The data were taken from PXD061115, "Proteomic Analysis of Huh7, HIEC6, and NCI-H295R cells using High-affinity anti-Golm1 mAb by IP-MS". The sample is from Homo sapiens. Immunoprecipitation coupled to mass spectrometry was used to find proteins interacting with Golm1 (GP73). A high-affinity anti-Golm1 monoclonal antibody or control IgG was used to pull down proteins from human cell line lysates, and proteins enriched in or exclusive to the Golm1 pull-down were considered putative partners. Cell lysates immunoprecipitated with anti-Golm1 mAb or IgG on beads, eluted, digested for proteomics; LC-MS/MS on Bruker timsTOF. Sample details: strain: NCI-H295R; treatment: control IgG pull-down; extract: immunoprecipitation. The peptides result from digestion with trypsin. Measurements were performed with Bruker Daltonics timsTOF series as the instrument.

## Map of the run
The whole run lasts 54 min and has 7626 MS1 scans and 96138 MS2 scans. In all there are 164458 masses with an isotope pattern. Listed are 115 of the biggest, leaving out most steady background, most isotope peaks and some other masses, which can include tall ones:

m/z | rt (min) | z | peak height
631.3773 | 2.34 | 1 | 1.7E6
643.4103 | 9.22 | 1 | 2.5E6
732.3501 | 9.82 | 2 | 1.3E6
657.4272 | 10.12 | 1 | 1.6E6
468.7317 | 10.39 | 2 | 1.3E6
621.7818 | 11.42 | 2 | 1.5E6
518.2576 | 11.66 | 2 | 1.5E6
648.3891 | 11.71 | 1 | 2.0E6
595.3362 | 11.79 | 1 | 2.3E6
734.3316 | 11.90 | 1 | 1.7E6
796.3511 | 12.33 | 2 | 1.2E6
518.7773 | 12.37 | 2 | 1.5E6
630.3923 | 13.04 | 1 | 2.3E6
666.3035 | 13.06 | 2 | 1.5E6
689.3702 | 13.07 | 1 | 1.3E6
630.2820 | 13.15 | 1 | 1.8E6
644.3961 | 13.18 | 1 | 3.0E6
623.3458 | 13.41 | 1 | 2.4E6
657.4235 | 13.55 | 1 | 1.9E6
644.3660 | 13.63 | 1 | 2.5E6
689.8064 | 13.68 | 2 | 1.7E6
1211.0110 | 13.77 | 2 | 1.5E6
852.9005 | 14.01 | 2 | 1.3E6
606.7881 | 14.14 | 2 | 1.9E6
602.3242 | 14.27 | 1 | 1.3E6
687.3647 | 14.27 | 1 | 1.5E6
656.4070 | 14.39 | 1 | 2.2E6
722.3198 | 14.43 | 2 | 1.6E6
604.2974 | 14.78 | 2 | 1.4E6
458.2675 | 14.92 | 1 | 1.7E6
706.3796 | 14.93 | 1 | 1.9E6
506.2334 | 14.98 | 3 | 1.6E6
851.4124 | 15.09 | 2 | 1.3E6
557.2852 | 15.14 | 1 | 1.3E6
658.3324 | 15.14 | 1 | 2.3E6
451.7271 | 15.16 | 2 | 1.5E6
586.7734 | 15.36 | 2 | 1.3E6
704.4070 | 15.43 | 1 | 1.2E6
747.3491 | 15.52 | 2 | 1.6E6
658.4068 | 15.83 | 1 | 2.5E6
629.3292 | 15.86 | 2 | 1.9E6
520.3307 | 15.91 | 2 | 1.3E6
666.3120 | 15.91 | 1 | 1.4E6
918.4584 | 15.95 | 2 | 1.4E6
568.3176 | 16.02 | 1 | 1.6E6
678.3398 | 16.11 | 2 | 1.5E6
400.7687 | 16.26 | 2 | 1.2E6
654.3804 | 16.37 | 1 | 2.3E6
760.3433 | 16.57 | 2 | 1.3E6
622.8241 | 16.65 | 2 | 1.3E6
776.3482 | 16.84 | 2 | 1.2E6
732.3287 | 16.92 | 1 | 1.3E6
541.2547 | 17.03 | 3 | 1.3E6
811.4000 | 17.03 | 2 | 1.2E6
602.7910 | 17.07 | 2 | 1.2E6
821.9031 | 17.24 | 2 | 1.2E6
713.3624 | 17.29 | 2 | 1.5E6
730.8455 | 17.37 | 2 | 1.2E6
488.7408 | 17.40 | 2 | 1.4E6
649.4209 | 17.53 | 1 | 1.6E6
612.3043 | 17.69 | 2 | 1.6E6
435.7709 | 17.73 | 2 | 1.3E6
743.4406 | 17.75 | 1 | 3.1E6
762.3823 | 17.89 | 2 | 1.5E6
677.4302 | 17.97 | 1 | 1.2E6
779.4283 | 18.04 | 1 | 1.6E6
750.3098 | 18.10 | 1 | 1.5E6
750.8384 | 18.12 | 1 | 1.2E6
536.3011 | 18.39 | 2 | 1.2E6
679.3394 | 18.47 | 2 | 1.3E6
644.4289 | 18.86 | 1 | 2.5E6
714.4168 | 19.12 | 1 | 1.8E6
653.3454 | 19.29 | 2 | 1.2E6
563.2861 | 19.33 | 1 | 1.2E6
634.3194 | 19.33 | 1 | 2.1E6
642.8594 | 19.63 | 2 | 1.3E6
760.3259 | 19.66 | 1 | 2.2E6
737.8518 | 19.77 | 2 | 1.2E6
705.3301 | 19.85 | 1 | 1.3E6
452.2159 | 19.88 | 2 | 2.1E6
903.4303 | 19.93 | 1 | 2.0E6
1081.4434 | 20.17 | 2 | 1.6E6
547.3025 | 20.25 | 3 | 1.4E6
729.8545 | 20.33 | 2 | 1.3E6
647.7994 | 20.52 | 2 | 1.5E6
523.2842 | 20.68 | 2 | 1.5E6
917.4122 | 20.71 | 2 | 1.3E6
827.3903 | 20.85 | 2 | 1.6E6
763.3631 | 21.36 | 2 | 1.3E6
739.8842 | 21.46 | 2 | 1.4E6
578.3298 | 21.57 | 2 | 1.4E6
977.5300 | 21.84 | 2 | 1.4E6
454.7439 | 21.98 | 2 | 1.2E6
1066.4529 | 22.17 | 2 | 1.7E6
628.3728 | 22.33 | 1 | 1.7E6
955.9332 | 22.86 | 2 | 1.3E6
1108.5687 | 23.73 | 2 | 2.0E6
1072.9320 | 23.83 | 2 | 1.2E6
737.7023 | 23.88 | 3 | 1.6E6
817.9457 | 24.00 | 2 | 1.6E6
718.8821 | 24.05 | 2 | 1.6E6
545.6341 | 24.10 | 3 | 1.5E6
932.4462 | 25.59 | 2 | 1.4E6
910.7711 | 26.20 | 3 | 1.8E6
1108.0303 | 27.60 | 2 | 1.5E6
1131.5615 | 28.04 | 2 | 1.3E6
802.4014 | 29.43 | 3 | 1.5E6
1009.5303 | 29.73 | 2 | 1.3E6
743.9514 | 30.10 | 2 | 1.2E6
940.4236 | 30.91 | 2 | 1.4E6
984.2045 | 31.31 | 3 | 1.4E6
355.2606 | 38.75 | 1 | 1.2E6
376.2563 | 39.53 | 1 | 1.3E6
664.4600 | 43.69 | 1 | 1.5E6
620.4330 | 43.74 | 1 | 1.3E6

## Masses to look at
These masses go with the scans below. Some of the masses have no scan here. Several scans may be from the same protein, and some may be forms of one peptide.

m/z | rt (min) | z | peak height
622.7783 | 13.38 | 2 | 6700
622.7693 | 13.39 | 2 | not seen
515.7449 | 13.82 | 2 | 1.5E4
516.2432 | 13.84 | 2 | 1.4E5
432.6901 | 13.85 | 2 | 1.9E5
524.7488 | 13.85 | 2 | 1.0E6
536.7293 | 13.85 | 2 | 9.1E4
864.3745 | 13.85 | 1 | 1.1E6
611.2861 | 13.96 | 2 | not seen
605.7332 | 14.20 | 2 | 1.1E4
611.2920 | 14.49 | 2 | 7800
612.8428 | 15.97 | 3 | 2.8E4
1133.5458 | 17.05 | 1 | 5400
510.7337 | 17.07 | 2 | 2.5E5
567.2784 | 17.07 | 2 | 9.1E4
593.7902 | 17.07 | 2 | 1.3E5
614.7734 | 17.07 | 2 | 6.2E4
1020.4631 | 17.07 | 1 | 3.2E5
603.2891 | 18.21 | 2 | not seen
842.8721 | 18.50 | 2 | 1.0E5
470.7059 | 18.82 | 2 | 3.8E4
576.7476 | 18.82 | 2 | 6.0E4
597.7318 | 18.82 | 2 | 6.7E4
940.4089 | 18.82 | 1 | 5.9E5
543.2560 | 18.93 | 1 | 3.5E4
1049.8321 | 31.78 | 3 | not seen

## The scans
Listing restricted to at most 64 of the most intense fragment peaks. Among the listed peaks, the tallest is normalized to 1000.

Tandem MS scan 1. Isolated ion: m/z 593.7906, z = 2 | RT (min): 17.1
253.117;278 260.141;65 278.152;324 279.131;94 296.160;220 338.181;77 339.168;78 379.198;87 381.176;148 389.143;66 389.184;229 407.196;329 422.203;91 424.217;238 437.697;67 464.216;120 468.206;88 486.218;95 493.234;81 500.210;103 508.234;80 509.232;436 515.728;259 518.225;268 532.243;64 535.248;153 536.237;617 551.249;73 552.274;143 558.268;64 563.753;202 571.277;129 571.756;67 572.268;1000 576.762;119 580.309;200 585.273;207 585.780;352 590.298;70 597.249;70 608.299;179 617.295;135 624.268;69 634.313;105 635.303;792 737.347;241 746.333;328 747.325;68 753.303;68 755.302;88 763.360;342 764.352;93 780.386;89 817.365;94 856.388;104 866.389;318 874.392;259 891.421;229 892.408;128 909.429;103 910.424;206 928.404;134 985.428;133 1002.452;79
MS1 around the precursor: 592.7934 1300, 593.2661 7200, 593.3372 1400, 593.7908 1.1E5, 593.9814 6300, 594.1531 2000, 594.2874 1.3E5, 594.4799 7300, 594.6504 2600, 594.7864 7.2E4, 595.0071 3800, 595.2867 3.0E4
Shortlist:
#1 ALE[Dehydrated]QQVEEMK | probable
Identified fragments: y2 278.152, y3 407.196, y4 536.237, y5 635.303, y6 763.360, y7 891.421, y8 1002.452, y9^2 558.268, b3 296.160, b4 424.217, b5 552.274, b7 780.386, b8 909.429, y2-18 260.141, y3-18 389.184, y4-18 518.225, y5-18 617.295, y6-17 746.333, y7-17 874.392, y7-17^2 437.697, y8-17 985.428, b5-17 535.248, b6-17 634.313, b8-17 892.408, parent-17^2 585.273, QVEE internal 486.218

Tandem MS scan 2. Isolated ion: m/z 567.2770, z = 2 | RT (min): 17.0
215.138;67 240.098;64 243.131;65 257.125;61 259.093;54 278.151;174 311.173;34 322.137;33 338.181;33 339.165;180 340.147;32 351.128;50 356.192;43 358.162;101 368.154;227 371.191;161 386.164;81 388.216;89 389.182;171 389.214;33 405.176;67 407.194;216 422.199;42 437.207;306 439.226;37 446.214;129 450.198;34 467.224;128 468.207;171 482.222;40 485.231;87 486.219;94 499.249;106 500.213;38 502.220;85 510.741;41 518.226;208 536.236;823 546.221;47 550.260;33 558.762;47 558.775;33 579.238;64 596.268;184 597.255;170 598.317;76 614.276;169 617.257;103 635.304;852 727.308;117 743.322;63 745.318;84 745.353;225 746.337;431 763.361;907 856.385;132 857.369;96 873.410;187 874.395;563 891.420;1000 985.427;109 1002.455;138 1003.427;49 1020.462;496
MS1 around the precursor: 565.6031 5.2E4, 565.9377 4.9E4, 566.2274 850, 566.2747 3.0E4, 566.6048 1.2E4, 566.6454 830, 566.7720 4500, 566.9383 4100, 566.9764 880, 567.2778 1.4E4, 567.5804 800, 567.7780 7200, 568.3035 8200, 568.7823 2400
Compared with scan 1, this peptide measures about 53.03 Da lighter. The two peak together, so the shorter may have broken off the longer in the ion source. The peaks in common include that scan's y2, y3, y4, y5, y6 and y7. Moved by the same mass: scan 1's b3 to 243.131 (b2 here), b4 to 371.191 (b3 here), b5 to 499.249 (b4 here).
Shortlist:
#1 LEQQVEEMK | secure
Identified fragments: y2 278.151, y3 407.194, y4 536.236, y5 635.304, y6 763.361, y7 891.420, y7^2 446.214, y8 1020.462, b2 243.131, b3 371.191, b4 499.249, b5 598.317, y3-18 389.182, y4-18 518.226, y6-18 745.353, y6-17 746.337, y7-18 873.410, y7-17 874.395, y7-18^2 437.207, y8-18 1002.455, y8-17 1003.427, y8-17^2 502.220, b4-17 482.222, a2 215.138, parent-17^2 558.762, QQ internal 257.125, EE internal 259.093, VEE-18 internal 340.147, QQV internal 356.192, VEE internal 358.162, EQQ-18 internal 368.154, EQQ internal 386.164, EQQV internal 485.231, QVEE internal 486.219

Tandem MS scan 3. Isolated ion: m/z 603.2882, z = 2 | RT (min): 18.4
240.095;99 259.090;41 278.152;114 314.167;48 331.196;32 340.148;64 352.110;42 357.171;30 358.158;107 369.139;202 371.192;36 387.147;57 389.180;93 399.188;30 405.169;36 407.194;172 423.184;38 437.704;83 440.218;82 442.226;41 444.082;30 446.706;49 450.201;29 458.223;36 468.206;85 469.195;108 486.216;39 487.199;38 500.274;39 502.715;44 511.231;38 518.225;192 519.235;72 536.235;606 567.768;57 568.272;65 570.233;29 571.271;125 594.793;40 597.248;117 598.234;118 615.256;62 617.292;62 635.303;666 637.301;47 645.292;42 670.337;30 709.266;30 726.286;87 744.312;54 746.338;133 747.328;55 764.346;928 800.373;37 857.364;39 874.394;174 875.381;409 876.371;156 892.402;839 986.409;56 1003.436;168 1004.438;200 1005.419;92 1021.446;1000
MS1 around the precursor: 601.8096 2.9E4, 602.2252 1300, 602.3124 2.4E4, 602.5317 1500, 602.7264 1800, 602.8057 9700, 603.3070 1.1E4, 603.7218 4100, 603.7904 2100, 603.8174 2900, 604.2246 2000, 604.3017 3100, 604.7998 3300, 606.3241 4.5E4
Against scan 1, the neutral mass is about 19.00 Da heavier. The peaks in common include scan 1's y2, y3, y4 and y5. Moved by the same mass, divided by the ion's charge: that scan's b5 to 571.271, y8 to 1021.446, y9^2 to 567.768.
Shortlist:
#1 ALEQQ[Deamidated]VEEMK | secure
Identified fragments: y2 278.152, y3 407.194, y4 536.235, y5 635.303, y6 764.346, y7 892.402, y7^2 446.706, y8 1021.446, y8^2 511.231, y9^2 567.768, b3 314.167, b4 442.226, b5 571.271, b6 670.337, y3-18 389.180, y4-18 518.225, y5-18 617.292, y6-18 746.338, y7-18 874.394, y7-17 875.381, y7-18^2 437.704, y8-18 1003.436, y8-17^2 502.715, EE internal 259.090, Q[Deamidated]VE-18 internal 340.148, Q[Deamidated]VE internal 358.158, EQQ[Deamidated]-18 internal 369.139, LEQ internal 371.192, EQQ[Deamidated] internal 387.147, EQQ[Deamidated]V internal 486.216, Q[Deamidated]VEE internal 487.199, y9^2 iso1 568.272, y8-18 iso1 1004.438

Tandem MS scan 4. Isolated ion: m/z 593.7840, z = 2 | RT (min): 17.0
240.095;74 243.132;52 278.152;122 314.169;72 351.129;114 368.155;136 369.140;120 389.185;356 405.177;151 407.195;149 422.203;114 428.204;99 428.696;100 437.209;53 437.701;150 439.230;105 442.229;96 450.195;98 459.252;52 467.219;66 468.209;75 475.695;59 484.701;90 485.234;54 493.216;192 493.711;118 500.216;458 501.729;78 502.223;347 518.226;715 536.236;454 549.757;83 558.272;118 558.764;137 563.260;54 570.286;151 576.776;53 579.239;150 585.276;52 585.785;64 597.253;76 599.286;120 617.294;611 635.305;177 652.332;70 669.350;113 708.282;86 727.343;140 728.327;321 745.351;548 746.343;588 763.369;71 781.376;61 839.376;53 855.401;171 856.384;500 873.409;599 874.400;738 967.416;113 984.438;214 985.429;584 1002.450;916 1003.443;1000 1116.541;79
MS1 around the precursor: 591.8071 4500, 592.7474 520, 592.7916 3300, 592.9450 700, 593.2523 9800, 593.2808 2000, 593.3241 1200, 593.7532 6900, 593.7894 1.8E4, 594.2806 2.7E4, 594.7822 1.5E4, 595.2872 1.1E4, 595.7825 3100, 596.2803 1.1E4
Same precursor as scan 1 and at about the same time. A modification may sit on another residue here, which would move the fragments between the two sites. The peaks in common include scan 1's y2, y3, y8 and y9^2.
Shortlist:
#1 ALEQQVE[Dehydrated]EMK | favoured
#2 ALEQQVEE[Dehydrated]MK | outside chance
Identified fragments for the leading candidate: y2 278.152, y3 407.195, y4 518.226, y5 617.294, y6 745.351, y7 873.409, y7^2 437.209, y8 1002.450, y8^2 501.729, y9^2 558.272, b3 314.169, b4 442.229, b5 570.286, b6 669.350, y3-18 389.185, y4-18 500.216, y5-18 599.286, y6-18 727.343, y6-17 728.327, y7-18 855.401, y7-17 856.384, y7-18^2 428.204, y7-17^2 428.696, y8-18 984.438, y8-17 985.429, y8-17^2 493.216, y9-17^2 549.757, b6-17 652.332, parent-17^2 585.276, LE internal 243.132, QQVE[Dehydrated] internal 467.219, QVE[Dehydrated]E internal 468.209, EQQV internal 485.234

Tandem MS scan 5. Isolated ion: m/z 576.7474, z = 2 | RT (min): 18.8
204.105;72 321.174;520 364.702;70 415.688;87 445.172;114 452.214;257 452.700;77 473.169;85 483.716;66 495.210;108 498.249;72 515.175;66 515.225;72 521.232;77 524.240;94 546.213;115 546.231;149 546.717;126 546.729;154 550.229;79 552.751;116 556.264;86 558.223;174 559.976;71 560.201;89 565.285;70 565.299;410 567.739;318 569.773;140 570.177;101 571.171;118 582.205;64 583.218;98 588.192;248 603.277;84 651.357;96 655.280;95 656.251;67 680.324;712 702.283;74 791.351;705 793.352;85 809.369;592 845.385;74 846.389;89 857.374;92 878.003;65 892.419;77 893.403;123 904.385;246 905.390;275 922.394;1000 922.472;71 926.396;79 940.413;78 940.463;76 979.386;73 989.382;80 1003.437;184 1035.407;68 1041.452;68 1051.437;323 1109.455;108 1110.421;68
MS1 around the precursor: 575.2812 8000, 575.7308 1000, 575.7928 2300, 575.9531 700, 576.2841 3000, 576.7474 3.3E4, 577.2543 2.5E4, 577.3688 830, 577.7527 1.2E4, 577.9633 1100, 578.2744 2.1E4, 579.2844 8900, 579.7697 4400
Shortlist: no confident match

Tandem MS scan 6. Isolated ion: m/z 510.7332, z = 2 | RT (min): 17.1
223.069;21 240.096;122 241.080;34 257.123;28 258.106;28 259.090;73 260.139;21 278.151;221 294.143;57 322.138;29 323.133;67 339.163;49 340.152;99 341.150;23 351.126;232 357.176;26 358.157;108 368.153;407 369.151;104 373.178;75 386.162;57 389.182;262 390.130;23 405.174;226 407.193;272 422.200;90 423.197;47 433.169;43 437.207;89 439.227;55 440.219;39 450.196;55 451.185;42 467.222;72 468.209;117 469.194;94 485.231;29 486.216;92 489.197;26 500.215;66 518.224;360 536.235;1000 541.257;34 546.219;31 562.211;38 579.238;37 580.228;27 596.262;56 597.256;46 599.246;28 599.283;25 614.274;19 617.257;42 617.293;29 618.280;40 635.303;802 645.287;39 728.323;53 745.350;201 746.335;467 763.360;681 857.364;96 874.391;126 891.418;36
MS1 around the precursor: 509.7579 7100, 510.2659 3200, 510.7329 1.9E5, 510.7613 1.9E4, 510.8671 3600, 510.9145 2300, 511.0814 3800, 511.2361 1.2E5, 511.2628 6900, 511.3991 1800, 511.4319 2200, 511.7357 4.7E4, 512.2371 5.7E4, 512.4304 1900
Compared with scan 2, the neutral mass is about 113.09 Da lighter. The two peak together, so the shorter may have broken off the longer in the ion source. Shared peaks include scan 2's y2, y3, y4, y5, y6 and y7. Moved by the same mass: scan 2's b3 to 258.106 (b2 here), b4 to 386.162 (b3 here), b5 to 485.231 (b4 here).
Shortlist:
#1 EQQVEEMK | secure
Identified fragments: y2 278.151, y3 407.193, y4 536.235, y5 635.303, y6 763.360, y7 891.418, b2 258.106, b3 386.162, b4 485.231, b5 614.274, y2-18 260.139, y3-18 389.182, y4-18 518.224, y5-18 617.293, y5-17 618.280, y6-18 745.350, y6-17 746.335, y6-18^2 373.178, y7-17 874.391, y7-18^2 437.207, b2-18 240.096, b2-17 241.080, b3-18 368.153, b4-18 467.222, b4-17 468.209, b5-18 596.262, QQ internal 257.123, EE internal 259.090, QVE-18 internal 339.163, QVE internal 357.176, VEE internal 358.157, EEM internal 390.130, QVEE internal 486.216, VEEM internal 489.197

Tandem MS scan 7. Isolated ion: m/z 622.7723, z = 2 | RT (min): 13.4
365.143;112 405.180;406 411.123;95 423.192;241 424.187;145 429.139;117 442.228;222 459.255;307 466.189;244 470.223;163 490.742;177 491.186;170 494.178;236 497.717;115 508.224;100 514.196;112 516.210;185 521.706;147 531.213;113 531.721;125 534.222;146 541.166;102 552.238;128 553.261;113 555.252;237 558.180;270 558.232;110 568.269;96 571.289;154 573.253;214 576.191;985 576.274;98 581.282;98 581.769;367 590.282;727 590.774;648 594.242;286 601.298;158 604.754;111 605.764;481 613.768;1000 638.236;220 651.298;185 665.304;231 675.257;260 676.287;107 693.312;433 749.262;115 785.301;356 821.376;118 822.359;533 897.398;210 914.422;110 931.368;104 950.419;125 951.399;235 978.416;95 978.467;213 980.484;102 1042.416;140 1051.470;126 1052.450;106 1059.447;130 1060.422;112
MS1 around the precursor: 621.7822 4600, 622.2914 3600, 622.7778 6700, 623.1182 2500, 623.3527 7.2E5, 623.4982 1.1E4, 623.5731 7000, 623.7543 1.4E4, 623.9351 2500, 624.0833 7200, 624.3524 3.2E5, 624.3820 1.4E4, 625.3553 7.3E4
Shortlist: not identified

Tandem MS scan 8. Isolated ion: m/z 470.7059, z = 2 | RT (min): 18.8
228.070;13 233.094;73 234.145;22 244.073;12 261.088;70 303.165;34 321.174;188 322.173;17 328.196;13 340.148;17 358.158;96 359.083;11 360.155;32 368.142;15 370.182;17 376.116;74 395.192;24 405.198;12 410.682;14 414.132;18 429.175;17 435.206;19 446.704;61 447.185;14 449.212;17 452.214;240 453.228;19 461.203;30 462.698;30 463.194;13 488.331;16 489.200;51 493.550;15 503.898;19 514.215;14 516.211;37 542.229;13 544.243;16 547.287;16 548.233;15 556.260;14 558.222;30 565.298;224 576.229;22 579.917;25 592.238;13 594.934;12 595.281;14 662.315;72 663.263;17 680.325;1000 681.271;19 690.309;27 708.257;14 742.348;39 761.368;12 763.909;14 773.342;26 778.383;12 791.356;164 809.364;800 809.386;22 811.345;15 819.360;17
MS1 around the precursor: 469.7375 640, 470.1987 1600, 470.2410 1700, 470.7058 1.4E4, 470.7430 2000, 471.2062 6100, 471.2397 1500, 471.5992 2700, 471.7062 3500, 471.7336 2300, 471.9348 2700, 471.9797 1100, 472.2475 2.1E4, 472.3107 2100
Shortlist:
#1 MEDLMSSK | secure
Identified fragments: y2 234.145, y3 321.174, y4 452.214, y5 565.298, y6 680.325, y7 809.364, b2 261.088, b3 376.116, b4 489.200, y3-18 303.165, y5-18 547.287, y6-18 662.315, y7-18 791.356, a2 233.094, a4 461.203, EDL-18 internal 340.148, EDL internal 358.158, DLM internal 360.155, DLMS internal 447.185

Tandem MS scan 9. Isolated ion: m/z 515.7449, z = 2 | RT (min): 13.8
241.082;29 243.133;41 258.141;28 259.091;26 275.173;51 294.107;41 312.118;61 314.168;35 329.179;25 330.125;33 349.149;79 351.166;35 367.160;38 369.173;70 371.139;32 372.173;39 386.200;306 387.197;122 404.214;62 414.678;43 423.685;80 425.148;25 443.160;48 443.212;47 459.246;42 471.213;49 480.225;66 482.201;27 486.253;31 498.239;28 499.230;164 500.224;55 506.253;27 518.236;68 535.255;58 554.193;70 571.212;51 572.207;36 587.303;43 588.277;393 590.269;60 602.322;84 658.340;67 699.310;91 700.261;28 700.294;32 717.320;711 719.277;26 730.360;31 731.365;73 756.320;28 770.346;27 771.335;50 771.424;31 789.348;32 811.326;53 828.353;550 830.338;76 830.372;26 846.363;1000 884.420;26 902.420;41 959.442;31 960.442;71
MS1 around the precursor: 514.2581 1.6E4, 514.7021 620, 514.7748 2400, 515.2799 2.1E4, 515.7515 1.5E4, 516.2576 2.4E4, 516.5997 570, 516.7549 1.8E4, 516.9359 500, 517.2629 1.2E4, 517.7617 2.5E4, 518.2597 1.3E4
Shortlist: unknown

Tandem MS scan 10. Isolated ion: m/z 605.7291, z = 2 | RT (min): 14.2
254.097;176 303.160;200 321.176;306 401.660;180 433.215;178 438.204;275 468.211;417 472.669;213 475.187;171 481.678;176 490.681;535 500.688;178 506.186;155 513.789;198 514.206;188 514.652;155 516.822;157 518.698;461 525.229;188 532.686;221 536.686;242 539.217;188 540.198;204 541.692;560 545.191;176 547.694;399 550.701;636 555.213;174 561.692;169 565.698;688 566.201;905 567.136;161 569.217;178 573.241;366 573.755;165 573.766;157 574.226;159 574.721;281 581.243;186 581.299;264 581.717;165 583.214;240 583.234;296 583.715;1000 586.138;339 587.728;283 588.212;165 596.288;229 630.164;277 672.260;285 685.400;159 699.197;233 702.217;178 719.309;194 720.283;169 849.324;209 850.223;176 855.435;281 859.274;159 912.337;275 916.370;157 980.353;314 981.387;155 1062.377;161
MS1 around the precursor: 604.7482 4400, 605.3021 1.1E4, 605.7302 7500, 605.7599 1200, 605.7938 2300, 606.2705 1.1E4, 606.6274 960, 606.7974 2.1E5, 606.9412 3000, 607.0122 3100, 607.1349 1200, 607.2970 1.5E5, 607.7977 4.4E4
Shortlist:
#1 TEMEDLM[Oxidation]SSK and an aluminium ion in place of three protons (+23.958 Da), position not fixed by the fragments | probable
Identified fragments: y3 321.176, y4 468.211, y5 581.299, y6 720.283, y7 849.324, y8 980.353, y8^2 490.681, y9^2 555.213, b5 630.164, y8-64 916.370, y8-18^2 481.678

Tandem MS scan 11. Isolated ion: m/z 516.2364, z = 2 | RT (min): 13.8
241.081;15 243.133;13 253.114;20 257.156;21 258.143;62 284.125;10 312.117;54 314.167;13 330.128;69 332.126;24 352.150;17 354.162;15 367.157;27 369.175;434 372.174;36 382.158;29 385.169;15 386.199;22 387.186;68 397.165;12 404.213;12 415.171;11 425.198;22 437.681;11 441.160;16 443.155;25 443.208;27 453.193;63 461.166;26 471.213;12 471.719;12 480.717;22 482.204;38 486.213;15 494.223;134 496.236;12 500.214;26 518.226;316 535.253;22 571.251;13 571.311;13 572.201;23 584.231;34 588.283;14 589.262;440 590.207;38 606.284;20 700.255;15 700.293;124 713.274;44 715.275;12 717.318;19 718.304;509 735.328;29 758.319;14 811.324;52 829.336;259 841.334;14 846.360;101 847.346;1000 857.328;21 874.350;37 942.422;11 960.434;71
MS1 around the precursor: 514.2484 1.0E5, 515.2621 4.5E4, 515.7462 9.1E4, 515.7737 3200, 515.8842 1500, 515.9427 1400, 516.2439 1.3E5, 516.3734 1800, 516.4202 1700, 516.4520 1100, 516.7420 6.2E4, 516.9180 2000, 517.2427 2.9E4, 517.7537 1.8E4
Shortlist: not identified

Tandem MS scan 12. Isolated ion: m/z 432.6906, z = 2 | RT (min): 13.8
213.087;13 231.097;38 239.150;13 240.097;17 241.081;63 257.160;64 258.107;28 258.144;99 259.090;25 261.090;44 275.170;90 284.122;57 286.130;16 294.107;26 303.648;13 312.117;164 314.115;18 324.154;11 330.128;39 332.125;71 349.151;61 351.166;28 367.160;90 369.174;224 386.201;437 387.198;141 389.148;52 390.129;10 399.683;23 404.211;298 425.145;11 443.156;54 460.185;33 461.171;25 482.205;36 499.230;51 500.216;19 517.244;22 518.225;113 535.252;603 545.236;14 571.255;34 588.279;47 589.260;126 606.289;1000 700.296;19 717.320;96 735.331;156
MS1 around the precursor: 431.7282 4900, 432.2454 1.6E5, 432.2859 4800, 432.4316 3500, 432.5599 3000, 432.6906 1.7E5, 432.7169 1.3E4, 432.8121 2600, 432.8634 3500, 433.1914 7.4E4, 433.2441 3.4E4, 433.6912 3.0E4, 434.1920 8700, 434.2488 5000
Shortlist:
#1 EEAMEQK | secure
Identified fragments: y2 275.170, y3 404.211, y4 535.252, y5 606.289, y5^2 303.648, y6 735.331, b2 259.090, b3 330.128, b4 461.171, y2-18 257.160, y2-17 258.144, y3-18 386.201, y4-18 517.244, y4-17 518.225, y5-18 588.279, y5-17 589.260, y6-18 717.320, b2-18 241.081, b3-18 312.117, b4-18 443.156, a2 231.097, EQ-18 internal 240.097, EQ internal 258.107, ME internal 261.090, EAM-18 internal 314.115, EAM internal 332.125, MEQ internal 389.148, AMEQ internal 460.185

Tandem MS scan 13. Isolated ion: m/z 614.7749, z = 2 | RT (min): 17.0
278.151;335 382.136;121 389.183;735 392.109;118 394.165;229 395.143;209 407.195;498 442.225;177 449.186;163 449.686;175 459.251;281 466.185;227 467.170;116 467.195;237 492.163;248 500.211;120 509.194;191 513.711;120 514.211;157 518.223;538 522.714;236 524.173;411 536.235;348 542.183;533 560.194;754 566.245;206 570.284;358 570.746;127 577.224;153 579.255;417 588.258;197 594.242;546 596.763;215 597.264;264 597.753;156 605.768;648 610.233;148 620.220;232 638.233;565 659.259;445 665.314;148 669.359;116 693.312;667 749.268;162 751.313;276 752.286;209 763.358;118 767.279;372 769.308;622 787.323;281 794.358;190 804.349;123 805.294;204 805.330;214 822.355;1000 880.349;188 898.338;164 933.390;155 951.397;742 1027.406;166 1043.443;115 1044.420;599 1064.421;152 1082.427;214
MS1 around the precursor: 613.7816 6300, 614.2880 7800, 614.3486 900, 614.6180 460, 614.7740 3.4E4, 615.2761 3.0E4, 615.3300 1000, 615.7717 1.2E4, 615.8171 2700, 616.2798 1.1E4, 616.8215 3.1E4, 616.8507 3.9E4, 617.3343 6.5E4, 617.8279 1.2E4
Against scan 3, the neutral mass is about 22.97 Da heavier. Shared peaks include that scan's b4, y2 and y3. Moved by the same mass, divided by the ion's charge: that scan's y6 to 787.323, y8 to 1044.420, y8^2 to 522.714, y9^2 to 579.255.
Shortlist:
#1 ALEQQVEEMK plus an aluminium ion in place of three protons (+23.958 Da), site not determined | probable
Identified fragments: y2 278.151, y3 407.195, y4 560.194, y5 659.259, y6 787.323, y6^2 394.165, y8 1044.420, y8^2 522.714, y9^2 579.255, b4 442.225, b5 570.284, b6 669.359, b7 822.355, b8 951.397, b9 1082.427, y3-18 389.183, y4-18 542.183, y6-18 769.308, y7-18^2 449.186, y7-17^2 449.686, y8-17 1027.406, y8-18^2 513.711, y9-17^2 570.746, b7-18 804.349, b7-17 805.330, b8-18 933.390, b9-18 1064.421, a7 794.358, parent-18^2 605.768, QQVE[Cation:Al] internal 509.194

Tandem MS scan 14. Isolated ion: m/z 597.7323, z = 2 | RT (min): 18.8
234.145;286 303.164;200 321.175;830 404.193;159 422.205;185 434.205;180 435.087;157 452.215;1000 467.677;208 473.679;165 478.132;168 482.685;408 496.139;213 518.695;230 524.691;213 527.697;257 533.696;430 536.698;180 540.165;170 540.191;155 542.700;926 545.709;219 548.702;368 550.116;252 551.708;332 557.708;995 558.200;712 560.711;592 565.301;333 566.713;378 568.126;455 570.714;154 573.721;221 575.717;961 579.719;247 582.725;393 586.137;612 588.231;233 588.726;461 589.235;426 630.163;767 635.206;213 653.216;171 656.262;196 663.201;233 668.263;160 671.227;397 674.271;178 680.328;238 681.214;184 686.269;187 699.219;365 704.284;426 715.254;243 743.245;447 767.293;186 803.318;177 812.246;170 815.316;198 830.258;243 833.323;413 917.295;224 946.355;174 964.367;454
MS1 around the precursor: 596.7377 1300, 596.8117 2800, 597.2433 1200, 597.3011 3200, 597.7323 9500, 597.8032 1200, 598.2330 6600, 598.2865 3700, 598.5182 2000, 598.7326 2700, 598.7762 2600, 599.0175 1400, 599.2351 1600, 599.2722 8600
Compared with scan 10, this peptide measures about 15.99 Da lighter. Recurring here: that scan's b5 and y3. Shifted by that mass: scan 10's y4 to 452.215, y5 to 565.301, y6 to 704.284, y7 to 833.323, y8 to 964.367.
Shortlist:
#1 TEMEDLMSSK and an aluminium ion in place of three protons (+23.958 Da), position not fixed by the fragments | probable
Identified fragments: y2 234.145, y3 321.175, y4 452.215, y5 565.301, y6 704.284, y7 833.323, y8 964.367, y8^2 482.685, b5 630.163, b6 743.245, y3-18 303.164, y4-18 434.205, y6-18 686.269, y7-18 815.316, y8-18 946.355, y8-18^2 473.679, a6 715.254, parent-18^2 588.726

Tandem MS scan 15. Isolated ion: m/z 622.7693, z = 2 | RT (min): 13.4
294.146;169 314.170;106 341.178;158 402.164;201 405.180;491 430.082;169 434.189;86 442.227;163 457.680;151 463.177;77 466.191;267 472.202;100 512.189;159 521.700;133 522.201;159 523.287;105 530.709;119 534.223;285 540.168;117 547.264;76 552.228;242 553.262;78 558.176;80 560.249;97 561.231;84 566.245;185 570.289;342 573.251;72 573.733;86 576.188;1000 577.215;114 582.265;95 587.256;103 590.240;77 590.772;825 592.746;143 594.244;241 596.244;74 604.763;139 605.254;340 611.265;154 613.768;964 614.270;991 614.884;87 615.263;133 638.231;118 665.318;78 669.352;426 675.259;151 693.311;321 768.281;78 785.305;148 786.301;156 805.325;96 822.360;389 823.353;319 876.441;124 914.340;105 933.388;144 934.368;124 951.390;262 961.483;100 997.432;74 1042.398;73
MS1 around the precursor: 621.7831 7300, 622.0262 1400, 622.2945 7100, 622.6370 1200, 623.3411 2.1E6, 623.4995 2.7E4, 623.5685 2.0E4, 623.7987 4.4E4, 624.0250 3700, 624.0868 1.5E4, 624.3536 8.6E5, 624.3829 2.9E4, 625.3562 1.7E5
Compared with scan 13, the neutral mass is about 15.99 Da heavier. The peaks in common include that scan's b4, b5, b6, b7 and b8. Moved by the same mass, divided by the ion's charge: scan 13's y2 to 294.146, y4 to 576.188, y5 to 675.259, y6^2 to 402.164, y8^2 to 530.709.
Shortlist:
#1 ALEQQVEEM[Oxidation]K with an aluminium ion in place of three protons (+23.958 Da) (unlocalised) | probable
Identified fragments: y2 294.146, y4 576.188, y5 675.259, y6^2 402.164, y7^2 466.191, y8^2 530.709, y9^2 587.256, b3 314.170, b4 442.227, b5 570.289, b6 669.352, b7 822.360, b8 951.390, y3-18 405.180, y4-64 512.189, y4-18 558.176, y6-18 785.305, y6-17 786.301, y7-17 914.340, y7-64^2 434.189, y7-17^2 457.680, y8-18 1042.398, y8-18^2 521.700, y8-17^2 522.201, b5-17 553.262, b7-17 805.325, b8-18 933.388, b8-17 934.368, parent-64^2 590.772, parent-18^2 613.768, parent-17^2 614.270, E[Cation:Al]EM[Oxidation] internal 430.082

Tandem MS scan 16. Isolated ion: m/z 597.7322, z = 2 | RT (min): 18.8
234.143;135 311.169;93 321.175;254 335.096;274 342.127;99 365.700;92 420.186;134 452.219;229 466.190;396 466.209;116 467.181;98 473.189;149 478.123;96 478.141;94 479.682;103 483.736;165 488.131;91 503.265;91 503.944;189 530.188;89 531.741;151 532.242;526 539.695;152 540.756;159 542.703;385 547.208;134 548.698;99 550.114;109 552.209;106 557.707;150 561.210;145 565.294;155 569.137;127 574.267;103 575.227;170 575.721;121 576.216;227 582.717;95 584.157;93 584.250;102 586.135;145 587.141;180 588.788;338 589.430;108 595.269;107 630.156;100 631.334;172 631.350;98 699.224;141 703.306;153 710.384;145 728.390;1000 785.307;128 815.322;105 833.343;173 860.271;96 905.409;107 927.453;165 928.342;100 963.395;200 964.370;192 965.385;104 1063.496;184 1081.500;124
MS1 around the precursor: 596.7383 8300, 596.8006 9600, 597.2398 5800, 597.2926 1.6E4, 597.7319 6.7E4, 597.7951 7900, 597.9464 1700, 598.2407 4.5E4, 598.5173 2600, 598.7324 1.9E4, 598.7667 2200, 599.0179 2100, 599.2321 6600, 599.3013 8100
Shortlist:
#1 TEMEDLMSSK plus an aluminium ion in place of three protons (+23.958 Da), site not determined | uncertain
Identified fragments: y2 234.143, y3 321.175, y4 452.219, y5 565.294, y7 833.343, y8 964.370, y9^2 547.208, b5 630.156, y7-18 815.322

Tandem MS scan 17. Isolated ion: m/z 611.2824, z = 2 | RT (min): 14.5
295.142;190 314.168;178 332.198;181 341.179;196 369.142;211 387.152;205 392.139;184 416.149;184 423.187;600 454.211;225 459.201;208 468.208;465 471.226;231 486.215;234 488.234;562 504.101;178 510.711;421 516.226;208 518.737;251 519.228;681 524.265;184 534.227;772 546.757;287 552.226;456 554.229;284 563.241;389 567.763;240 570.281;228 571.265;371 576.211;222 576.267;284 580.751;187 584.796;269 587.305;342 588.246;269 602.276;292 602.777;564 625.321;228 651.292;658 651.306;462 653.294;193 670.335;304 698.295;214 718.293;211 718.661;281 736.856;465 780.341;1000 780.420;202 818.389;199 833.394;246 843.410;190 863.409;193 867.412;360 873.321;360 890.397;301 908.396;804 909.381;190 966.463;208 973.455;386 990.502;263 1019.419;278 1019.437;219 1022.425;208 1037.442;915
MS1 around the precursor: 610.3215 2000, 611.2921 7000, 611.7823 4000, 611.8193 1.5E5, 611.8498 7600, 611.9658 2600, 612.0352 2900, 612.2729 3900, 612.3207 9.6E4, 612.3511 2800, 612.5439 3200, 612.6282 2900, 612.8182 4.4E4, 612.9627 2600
Against scan 3, this peptide measures about 15.99 Da heavier. Recurring here: that scan's b3, b5 and b6. Shifted by that mass: scan 3's y3 to 423.187, y4 to 552.226, y5 to 651.306, y6 to 780.341, y7 to 908.396.
Shortlist:
#1 ALEQQ[Deamidated]VEEM[Oxidation]K | secure
Identified fragments: y3 423.187, y4 552.226, y5 651.306, y6 780.341, y7 908.396, y8 1037.442, y8^2 519.228, b3 314.168, b5 571.265, b6 670.335, y4-64 488.234, y4-18 534.227, y7-18 890.397, y8-18 1019.437, y8-17^2 510.711, parent-18^2 602.276, parent-17^2 602.777, EQQ[Deamidated]V internal 486.215

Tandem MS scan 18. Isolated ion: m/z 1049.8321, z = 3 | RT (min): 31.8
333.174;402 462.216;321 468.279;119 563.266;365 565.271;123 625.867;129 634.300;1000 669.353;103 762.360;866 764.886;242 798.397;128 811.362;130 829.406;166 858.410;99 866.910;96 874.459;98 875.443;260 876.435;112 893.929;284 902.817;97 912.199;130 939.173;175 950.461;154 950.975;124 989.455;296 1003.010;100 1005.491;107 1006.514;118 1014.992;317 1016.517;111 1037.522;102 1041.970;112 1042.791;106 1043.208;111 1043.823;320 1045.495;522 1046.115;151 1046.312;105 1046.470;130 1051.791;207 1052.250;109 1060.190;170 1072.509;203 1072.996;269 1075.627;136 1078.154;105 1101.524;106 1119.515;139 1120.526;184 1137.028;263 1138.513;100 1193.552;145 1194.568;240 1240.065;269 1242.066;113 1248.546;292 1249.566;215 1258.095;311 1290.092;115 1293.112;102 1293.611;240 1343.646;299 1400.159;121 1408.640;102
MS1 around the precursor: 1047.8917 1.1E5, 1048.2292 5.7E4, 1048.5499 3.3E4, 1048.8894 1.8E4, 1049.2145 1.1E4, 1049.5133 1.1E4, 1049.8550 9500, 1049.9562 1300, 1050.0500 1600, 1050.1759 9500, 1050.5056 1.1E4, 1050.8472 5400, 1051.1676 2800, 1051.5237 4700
Shortlist:
#1 ALEQQVEEMKTQLEELEDELQATEDAK | secure
Identified fragments: y3 333.174, y4 462.216, y5 563.266, y6 634.300, y7 762.360, y8 875.443, y10 1119.515, y11 1248.546, y15^2 866.910, y18^2 1045.495, y21^2 1240.065, b6 669.353, b7 798.397, b13^2 764.886, b14^2 829.406, b15^2 893.929, b16^2 950.461, b17^2 1014.992, b18^2 1072.509, b19^2 1137.028, b20^2 1193.552, b22^2 1293.112, b23^2 1343.646, y8-17 858.410, y24-18^2 1408.640, parent-18^3 1043.823, y10 iso1 1120.526, b22^2 iso1 1293.611

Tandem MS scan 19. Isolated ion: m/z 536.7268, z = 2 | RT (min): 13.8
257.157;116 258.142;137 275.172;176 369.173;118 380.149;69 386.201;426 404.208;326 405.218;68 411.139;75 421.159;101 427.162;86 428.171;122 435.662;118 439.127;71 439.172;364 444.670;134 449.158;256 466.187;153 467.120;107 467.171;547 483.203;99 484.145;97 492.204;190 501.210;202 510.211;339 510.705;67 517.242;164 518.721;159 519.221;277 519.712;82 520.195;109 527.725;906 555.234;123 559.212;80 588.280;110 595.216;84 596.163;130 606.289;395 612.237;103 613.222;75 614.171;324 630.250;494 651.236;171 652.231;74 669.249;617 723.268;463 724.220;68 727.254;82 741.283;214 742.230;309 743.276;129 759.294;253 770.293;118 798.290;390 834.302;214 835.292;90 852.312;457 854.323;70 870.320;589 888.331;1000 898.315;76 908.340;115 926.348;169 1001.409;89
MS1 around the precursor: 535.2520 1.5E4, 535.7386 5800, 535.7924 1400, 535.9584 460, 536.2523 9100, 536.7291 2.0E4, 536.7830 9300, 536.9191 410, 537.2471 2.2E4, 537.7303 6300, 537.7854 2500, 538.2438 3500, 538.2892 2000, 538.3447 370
Compared with scan 12, the neutral mass is about 208.07 Da heavier. The two peak together, so the shorter may have broken off the longer in the ion source. The peaks in common include that scan's y2, y3 and y5. Shifted by that mass: that scan's b2 to 467.171 (b4 here), b4 to 669.249 (b6 here).
Shortlist:
#1 ALEEAMEQK with an aluminium ion in place of three protons (+23.958 Da); the site is not settled | probable
Identified fragments: y2 275.172, y3 404.208, y5 606.289, y6 759.294, y6^2 380.149, y7 888.331, y7^2 444.670, y8 1001.409, y8^2 501.210, b4 467.171, b6 669.249, b7 798.290, b8 926.348, y2-17 258.142, y3-18 386.201, y4-18 517.242, y5-18 588.280, y6-18 741.283, y7-18 870.320, y7-18^2 435.662, y8-18^2 492.204, b4-18 449.158, b5-18 520.195, b6-18 651.236, b8-18 908.340, a7 770.293, parent-18^2 527.725

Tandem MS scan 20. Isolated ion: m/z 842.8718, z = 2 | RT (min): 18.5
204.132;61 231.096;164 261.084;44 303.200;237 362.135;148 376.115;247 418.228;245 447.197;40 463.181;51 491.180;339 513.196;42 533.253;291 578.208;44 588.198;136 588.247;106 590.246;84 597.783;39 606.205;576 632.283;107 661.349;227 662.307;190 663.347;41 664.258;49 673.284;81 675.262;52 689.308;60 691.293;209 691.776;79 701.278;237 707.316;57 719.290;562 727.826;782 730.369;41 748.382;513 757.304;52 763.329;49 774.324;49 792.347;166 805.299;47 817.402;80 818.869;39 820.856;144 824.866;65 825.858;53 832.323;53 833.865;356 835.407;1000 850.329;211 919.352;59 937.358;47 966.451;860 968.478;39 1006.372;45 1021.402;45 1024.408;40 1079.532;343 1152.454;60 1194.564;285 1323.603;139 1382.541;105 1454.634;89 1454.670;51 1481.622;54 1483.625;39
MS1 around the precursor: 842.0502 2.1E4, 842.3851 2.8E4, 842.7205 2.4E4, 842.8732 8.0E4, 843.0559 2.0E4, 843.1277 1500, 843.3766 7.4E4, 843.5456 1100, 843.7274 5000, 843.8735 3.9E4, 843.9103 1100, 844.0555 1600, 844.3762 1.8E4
Relative to scan 14, the neutral mass is about 490.28 Da heavier. Moved by the same mass, divided by the ion's charge: that scan's y6 to 1194.564 (y11 here), y7 to 1323.603 (y12 here), y8 to 1454.634 (y13 here), y8^2 to 727.826 (y13^2 here).
Shortlist:
#1 TEMEDLMSSKDDVGK | secure
Identified fragments: y2 204.132, y3 303.200, y4 418.228, y5 533.253, y6 661.349, y7 748.382, y8 835.407, y9 966.451, y10 1079.532, y11 1194.564, y11^2 597.783, y12 1323.603, y12^2 662.307, y13 1454.634, y13^2 727.826, y14^2 792.347, b2 231.096, b3 362.135, b4 491.180, b5 606.205, b6 719.290, b7 850.329, b8 937.358, b12 1382.541, b12^2 691.776, b13 1481.622, y7-18 730.369, y8-18 817.402, b5-18 588.198, b6-18 701.278, b7-18 832.323, b8-18 919.352, b9-18 1006.372, a4 463.181, a5 578.208, a6 691.293, parent-18^2 833.865, MED internal 376.115

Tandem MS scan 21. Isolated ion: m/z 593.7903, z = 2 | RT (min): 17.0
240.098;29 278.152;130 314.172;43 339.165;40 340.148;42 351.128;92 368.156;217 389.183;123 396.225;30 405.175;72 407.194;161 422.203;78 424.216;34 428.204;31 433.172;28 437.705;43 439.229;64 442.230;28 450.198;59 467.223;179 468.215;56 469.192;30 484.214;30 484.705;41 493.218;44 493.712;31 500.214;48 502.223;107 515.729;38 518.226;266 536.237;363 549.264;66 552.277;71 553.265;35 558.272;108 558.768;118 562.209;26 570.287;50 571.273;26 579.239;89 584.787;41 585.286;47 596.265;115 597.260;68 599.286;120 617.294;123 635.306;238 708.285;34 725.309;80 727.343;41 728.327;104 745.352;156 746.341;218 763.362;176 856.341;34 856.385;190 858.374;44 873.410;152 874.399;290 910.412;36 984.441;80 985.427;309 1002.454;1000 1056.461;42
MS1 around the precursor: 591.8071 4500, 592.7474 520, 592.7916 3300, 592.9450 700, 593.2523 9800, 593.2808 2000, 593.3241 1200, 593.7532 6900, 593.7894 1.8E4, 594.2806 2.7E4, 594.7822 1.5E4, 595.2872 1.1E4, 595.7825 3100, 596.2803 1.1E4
The same precursor as scan 1 and at about the same time. A modification may sit on another residue here, which would move the fragments between the two sites. Recurring here: that scan's y2, y3, y8 and y9^2.
Shortlist:
#1 ALEQQVE[Dehydrated]EMK | favoured
#2 ALEQQVEE[Dehydrated]MK | outside chance
Identified fragments for the leading candidate: y2 278.152, y3 407.194, y4 518.226, y5 617.294, y6 745.352, y7 873.410, y8 1002.454, y9^2 558.272, b3 314.172, b4 442.230, b5 570.287, y3-18 389.183, y4-18 500.214, y5-18 599.286, y6-18 727.343, y6-17 728.327, y7-17 856.385, y7-18^2 428.204, y8-18 984.441, y8-17 985.427, y8-17^2 493.218, y9-18^2 549.264, b4-18 424.216, b5-18 552.277, b5-17 553.265, b7-17 763.362, parent-18^2 584.787, QVE[Dehydrated] internal 339.165, VE[Dehydrated]E internal 340.148, QQVE[Dehydrated] internal 467.223, parent-18^2 iso1 585.286

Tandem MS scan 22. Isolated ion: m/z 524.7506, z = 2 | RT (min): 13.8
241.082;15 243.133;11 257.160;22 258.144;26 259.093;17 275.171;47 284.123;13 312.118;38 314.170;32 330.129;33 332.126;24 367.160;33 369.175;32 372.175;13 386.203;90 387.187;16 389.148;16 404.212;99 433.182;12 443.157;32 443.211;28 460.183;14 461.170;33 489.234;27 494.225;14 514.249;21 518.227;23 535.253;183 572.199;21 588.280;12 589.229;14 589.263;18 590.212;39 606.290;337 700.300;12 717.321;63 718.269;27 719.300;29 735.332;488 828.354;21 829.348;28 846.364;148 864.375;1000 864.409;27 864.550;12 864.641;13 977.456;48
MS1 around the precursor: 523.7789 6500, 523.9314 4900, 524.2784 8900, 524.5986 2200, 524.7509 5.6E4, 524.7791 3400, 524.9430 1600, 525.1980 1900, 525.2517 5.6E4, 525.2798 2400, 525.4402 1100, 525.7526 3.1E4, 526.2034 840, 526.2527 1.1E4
Relative to scan 19, the neutral mass is about 23.95 Da lighter. Recurring here: that scan's y2, y3 and y5. Moved by the same mass, divided by the ion's charge: that scan's b4 to 443.211, y6 to 735.332, y7 to 864.375, y8 to 977.456, y8^2 to 489.234.
Shortlist:
#1 ALEEAMEQK | secure
Identified fragments: y2 275.171, y3 404.212, y4 535.253, y5 606.290, y6 735.332, y7 864.375, y8 977.456, y8^2 489.234, b3 314.170, b4 443.211, b5 514.249, y2-18 257.160, y2-17 258.144, y3-18 386.203, y3-17 387.187, y4-17 518.227, y5-18 588.280, y5-17 589.263, y6-18 717.321, y7-18 846.364, EE-18 internal 241.082, LE internal 243.133, EE internal 259.093, EEA-18 internal 312.118, EEA internal 330.129, EAM internal 332.126, LEE internal 372.175, MEQ internal 389.148, AMEQ internal 460.183, EEAM internal 461.170

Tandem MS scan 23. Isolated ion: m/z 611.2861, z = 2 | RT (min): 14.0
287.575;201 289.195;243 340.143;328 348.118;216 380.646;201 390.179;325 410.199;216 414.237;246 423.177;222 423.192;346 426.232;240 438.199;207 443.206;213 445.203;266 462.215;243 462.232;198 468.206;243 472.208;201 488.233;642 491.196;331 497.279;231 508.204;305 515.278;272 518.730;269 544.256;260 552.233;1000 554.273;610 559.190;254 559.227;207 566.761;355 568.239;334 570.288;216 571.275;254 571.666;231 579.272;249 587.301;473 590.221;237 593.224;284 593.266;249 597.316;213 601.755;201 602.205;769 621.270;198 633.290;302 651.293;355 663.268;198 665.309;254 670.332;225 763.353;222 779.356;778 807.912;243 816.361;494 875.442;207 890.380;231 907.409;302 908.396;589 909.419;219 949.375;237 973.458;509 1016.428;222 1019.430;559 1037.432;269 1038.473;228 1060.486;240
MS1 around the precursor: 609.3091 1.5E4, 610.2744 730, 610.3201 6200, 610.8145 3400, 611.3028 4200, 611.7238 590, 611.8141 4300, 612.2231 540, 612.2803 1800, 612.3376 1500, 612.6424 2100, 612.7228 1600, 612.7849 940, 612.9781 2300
Same precursor as scan 17. A modification may sit on another residue here, which would move the fragments between the two sites. The peaks in common include scan 17's b5, b6, y3, y4, y5, y7 and y8.
Shortlist:
#1 ALEQ[Deamidated]QVEEM[Oxidation]K | secure
Identified fragments: y3 423.192, y4 552.233, y5 651.293, y6 779.356, y6^2 390.179, y7 908.396, y8 1037.432, b4 443.206, b5 571.275, b6 670.332, y4-64 488.233, y5-64 587.301, y5-18 633.290, y7-18 890.380, y8-18 1019.430, y9-18^2 566.761

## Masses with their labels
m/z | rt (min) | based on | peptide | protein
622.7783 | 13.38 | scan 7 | unknown | -
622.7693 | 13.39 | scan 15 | ALEQQVEEM[Oxidation]K and an aluminium ion in place of three protons (+23.958 Da), position not fixed by the fragments | MYH9
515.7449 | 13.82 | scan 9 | unknown | -
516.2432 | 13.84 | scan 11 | unknown | -
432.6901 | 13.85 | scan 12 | EEAMEQK | MYH9
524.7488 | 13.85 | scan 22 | ALEEAMEQK | MYH9
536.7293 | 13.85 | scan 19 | ALEEAMEQK plus an aluminium ion in place of three protons (+23.958 Da), site not determined | MYH9
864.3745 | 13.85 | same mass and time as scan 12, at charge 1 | EEAMEQK | MYH9
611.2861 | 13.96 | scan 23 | ALEQ[Deamidated]QVEEM[Oxidation]K | MYH9
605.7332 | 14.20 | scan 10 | TEMEDLM[Oxidation]SSK with an aluminium ion in place of three protons (+23.958 Da); the site is not settled | MYH9
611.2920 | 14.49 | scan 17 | ALEQQ[Deamidated]VEEM[Oxidation]K | MYH9
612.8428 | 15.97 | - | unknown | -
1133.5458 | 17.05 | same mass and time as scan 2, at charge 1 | LEQQVEEMK | MYH9
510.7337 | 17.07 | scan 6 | EQQVEEMK | MYH9
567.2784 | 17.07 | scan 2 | LEQQVEEMK | MYH9
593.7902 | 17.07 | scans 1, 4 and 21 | ALE[Dehydrated]QQVEEMK | MYH9
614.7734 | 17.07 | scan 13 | ALEQQVEEMK and an aluminium ion in place of three protons (+23.958 Da), position not fixed by the fragments | MYH9
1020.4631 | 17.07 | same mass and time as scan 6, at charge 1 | EQQVEEMK | MYH9
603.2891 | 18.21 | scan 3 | ALEQQ[Deamidated]VEEMK | MYH9
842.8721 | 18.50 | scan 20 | TEMEDLMSSKDDVGK | MYH9
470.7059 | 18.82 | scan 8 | MEDLMSSK | MYH9 (or a close relative)
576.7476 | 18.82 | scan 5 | unknown | -
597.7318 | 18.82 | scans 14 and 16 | TEMEDLMSSK and an aluminium ion in place of three protons (+23.958 Da), position not fixed by the fragments | MYH9
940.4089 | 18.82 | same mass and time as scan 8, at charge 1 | MEDLMSSK | MYH9 (or a close relative)
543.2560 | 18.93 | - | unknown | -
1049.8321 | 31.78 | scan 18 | ALEQQVEEMKTQLEELEDELQATEDAK | MYH9

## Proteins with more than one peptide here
- Scans 1, 2, 3, 4, 6, 8, 10, 12, 13, 14, 15, 17, 18, 19, 20, 21, 22 and 23: 9 peptides of Myosin-9 (MYH9, P35579). These scans cover residues 1484-1492, 1504-1518 and 1529-1555 of its 1960 residues. 1 of the peptides could also come from a close relative. Scan 16 may belong here too.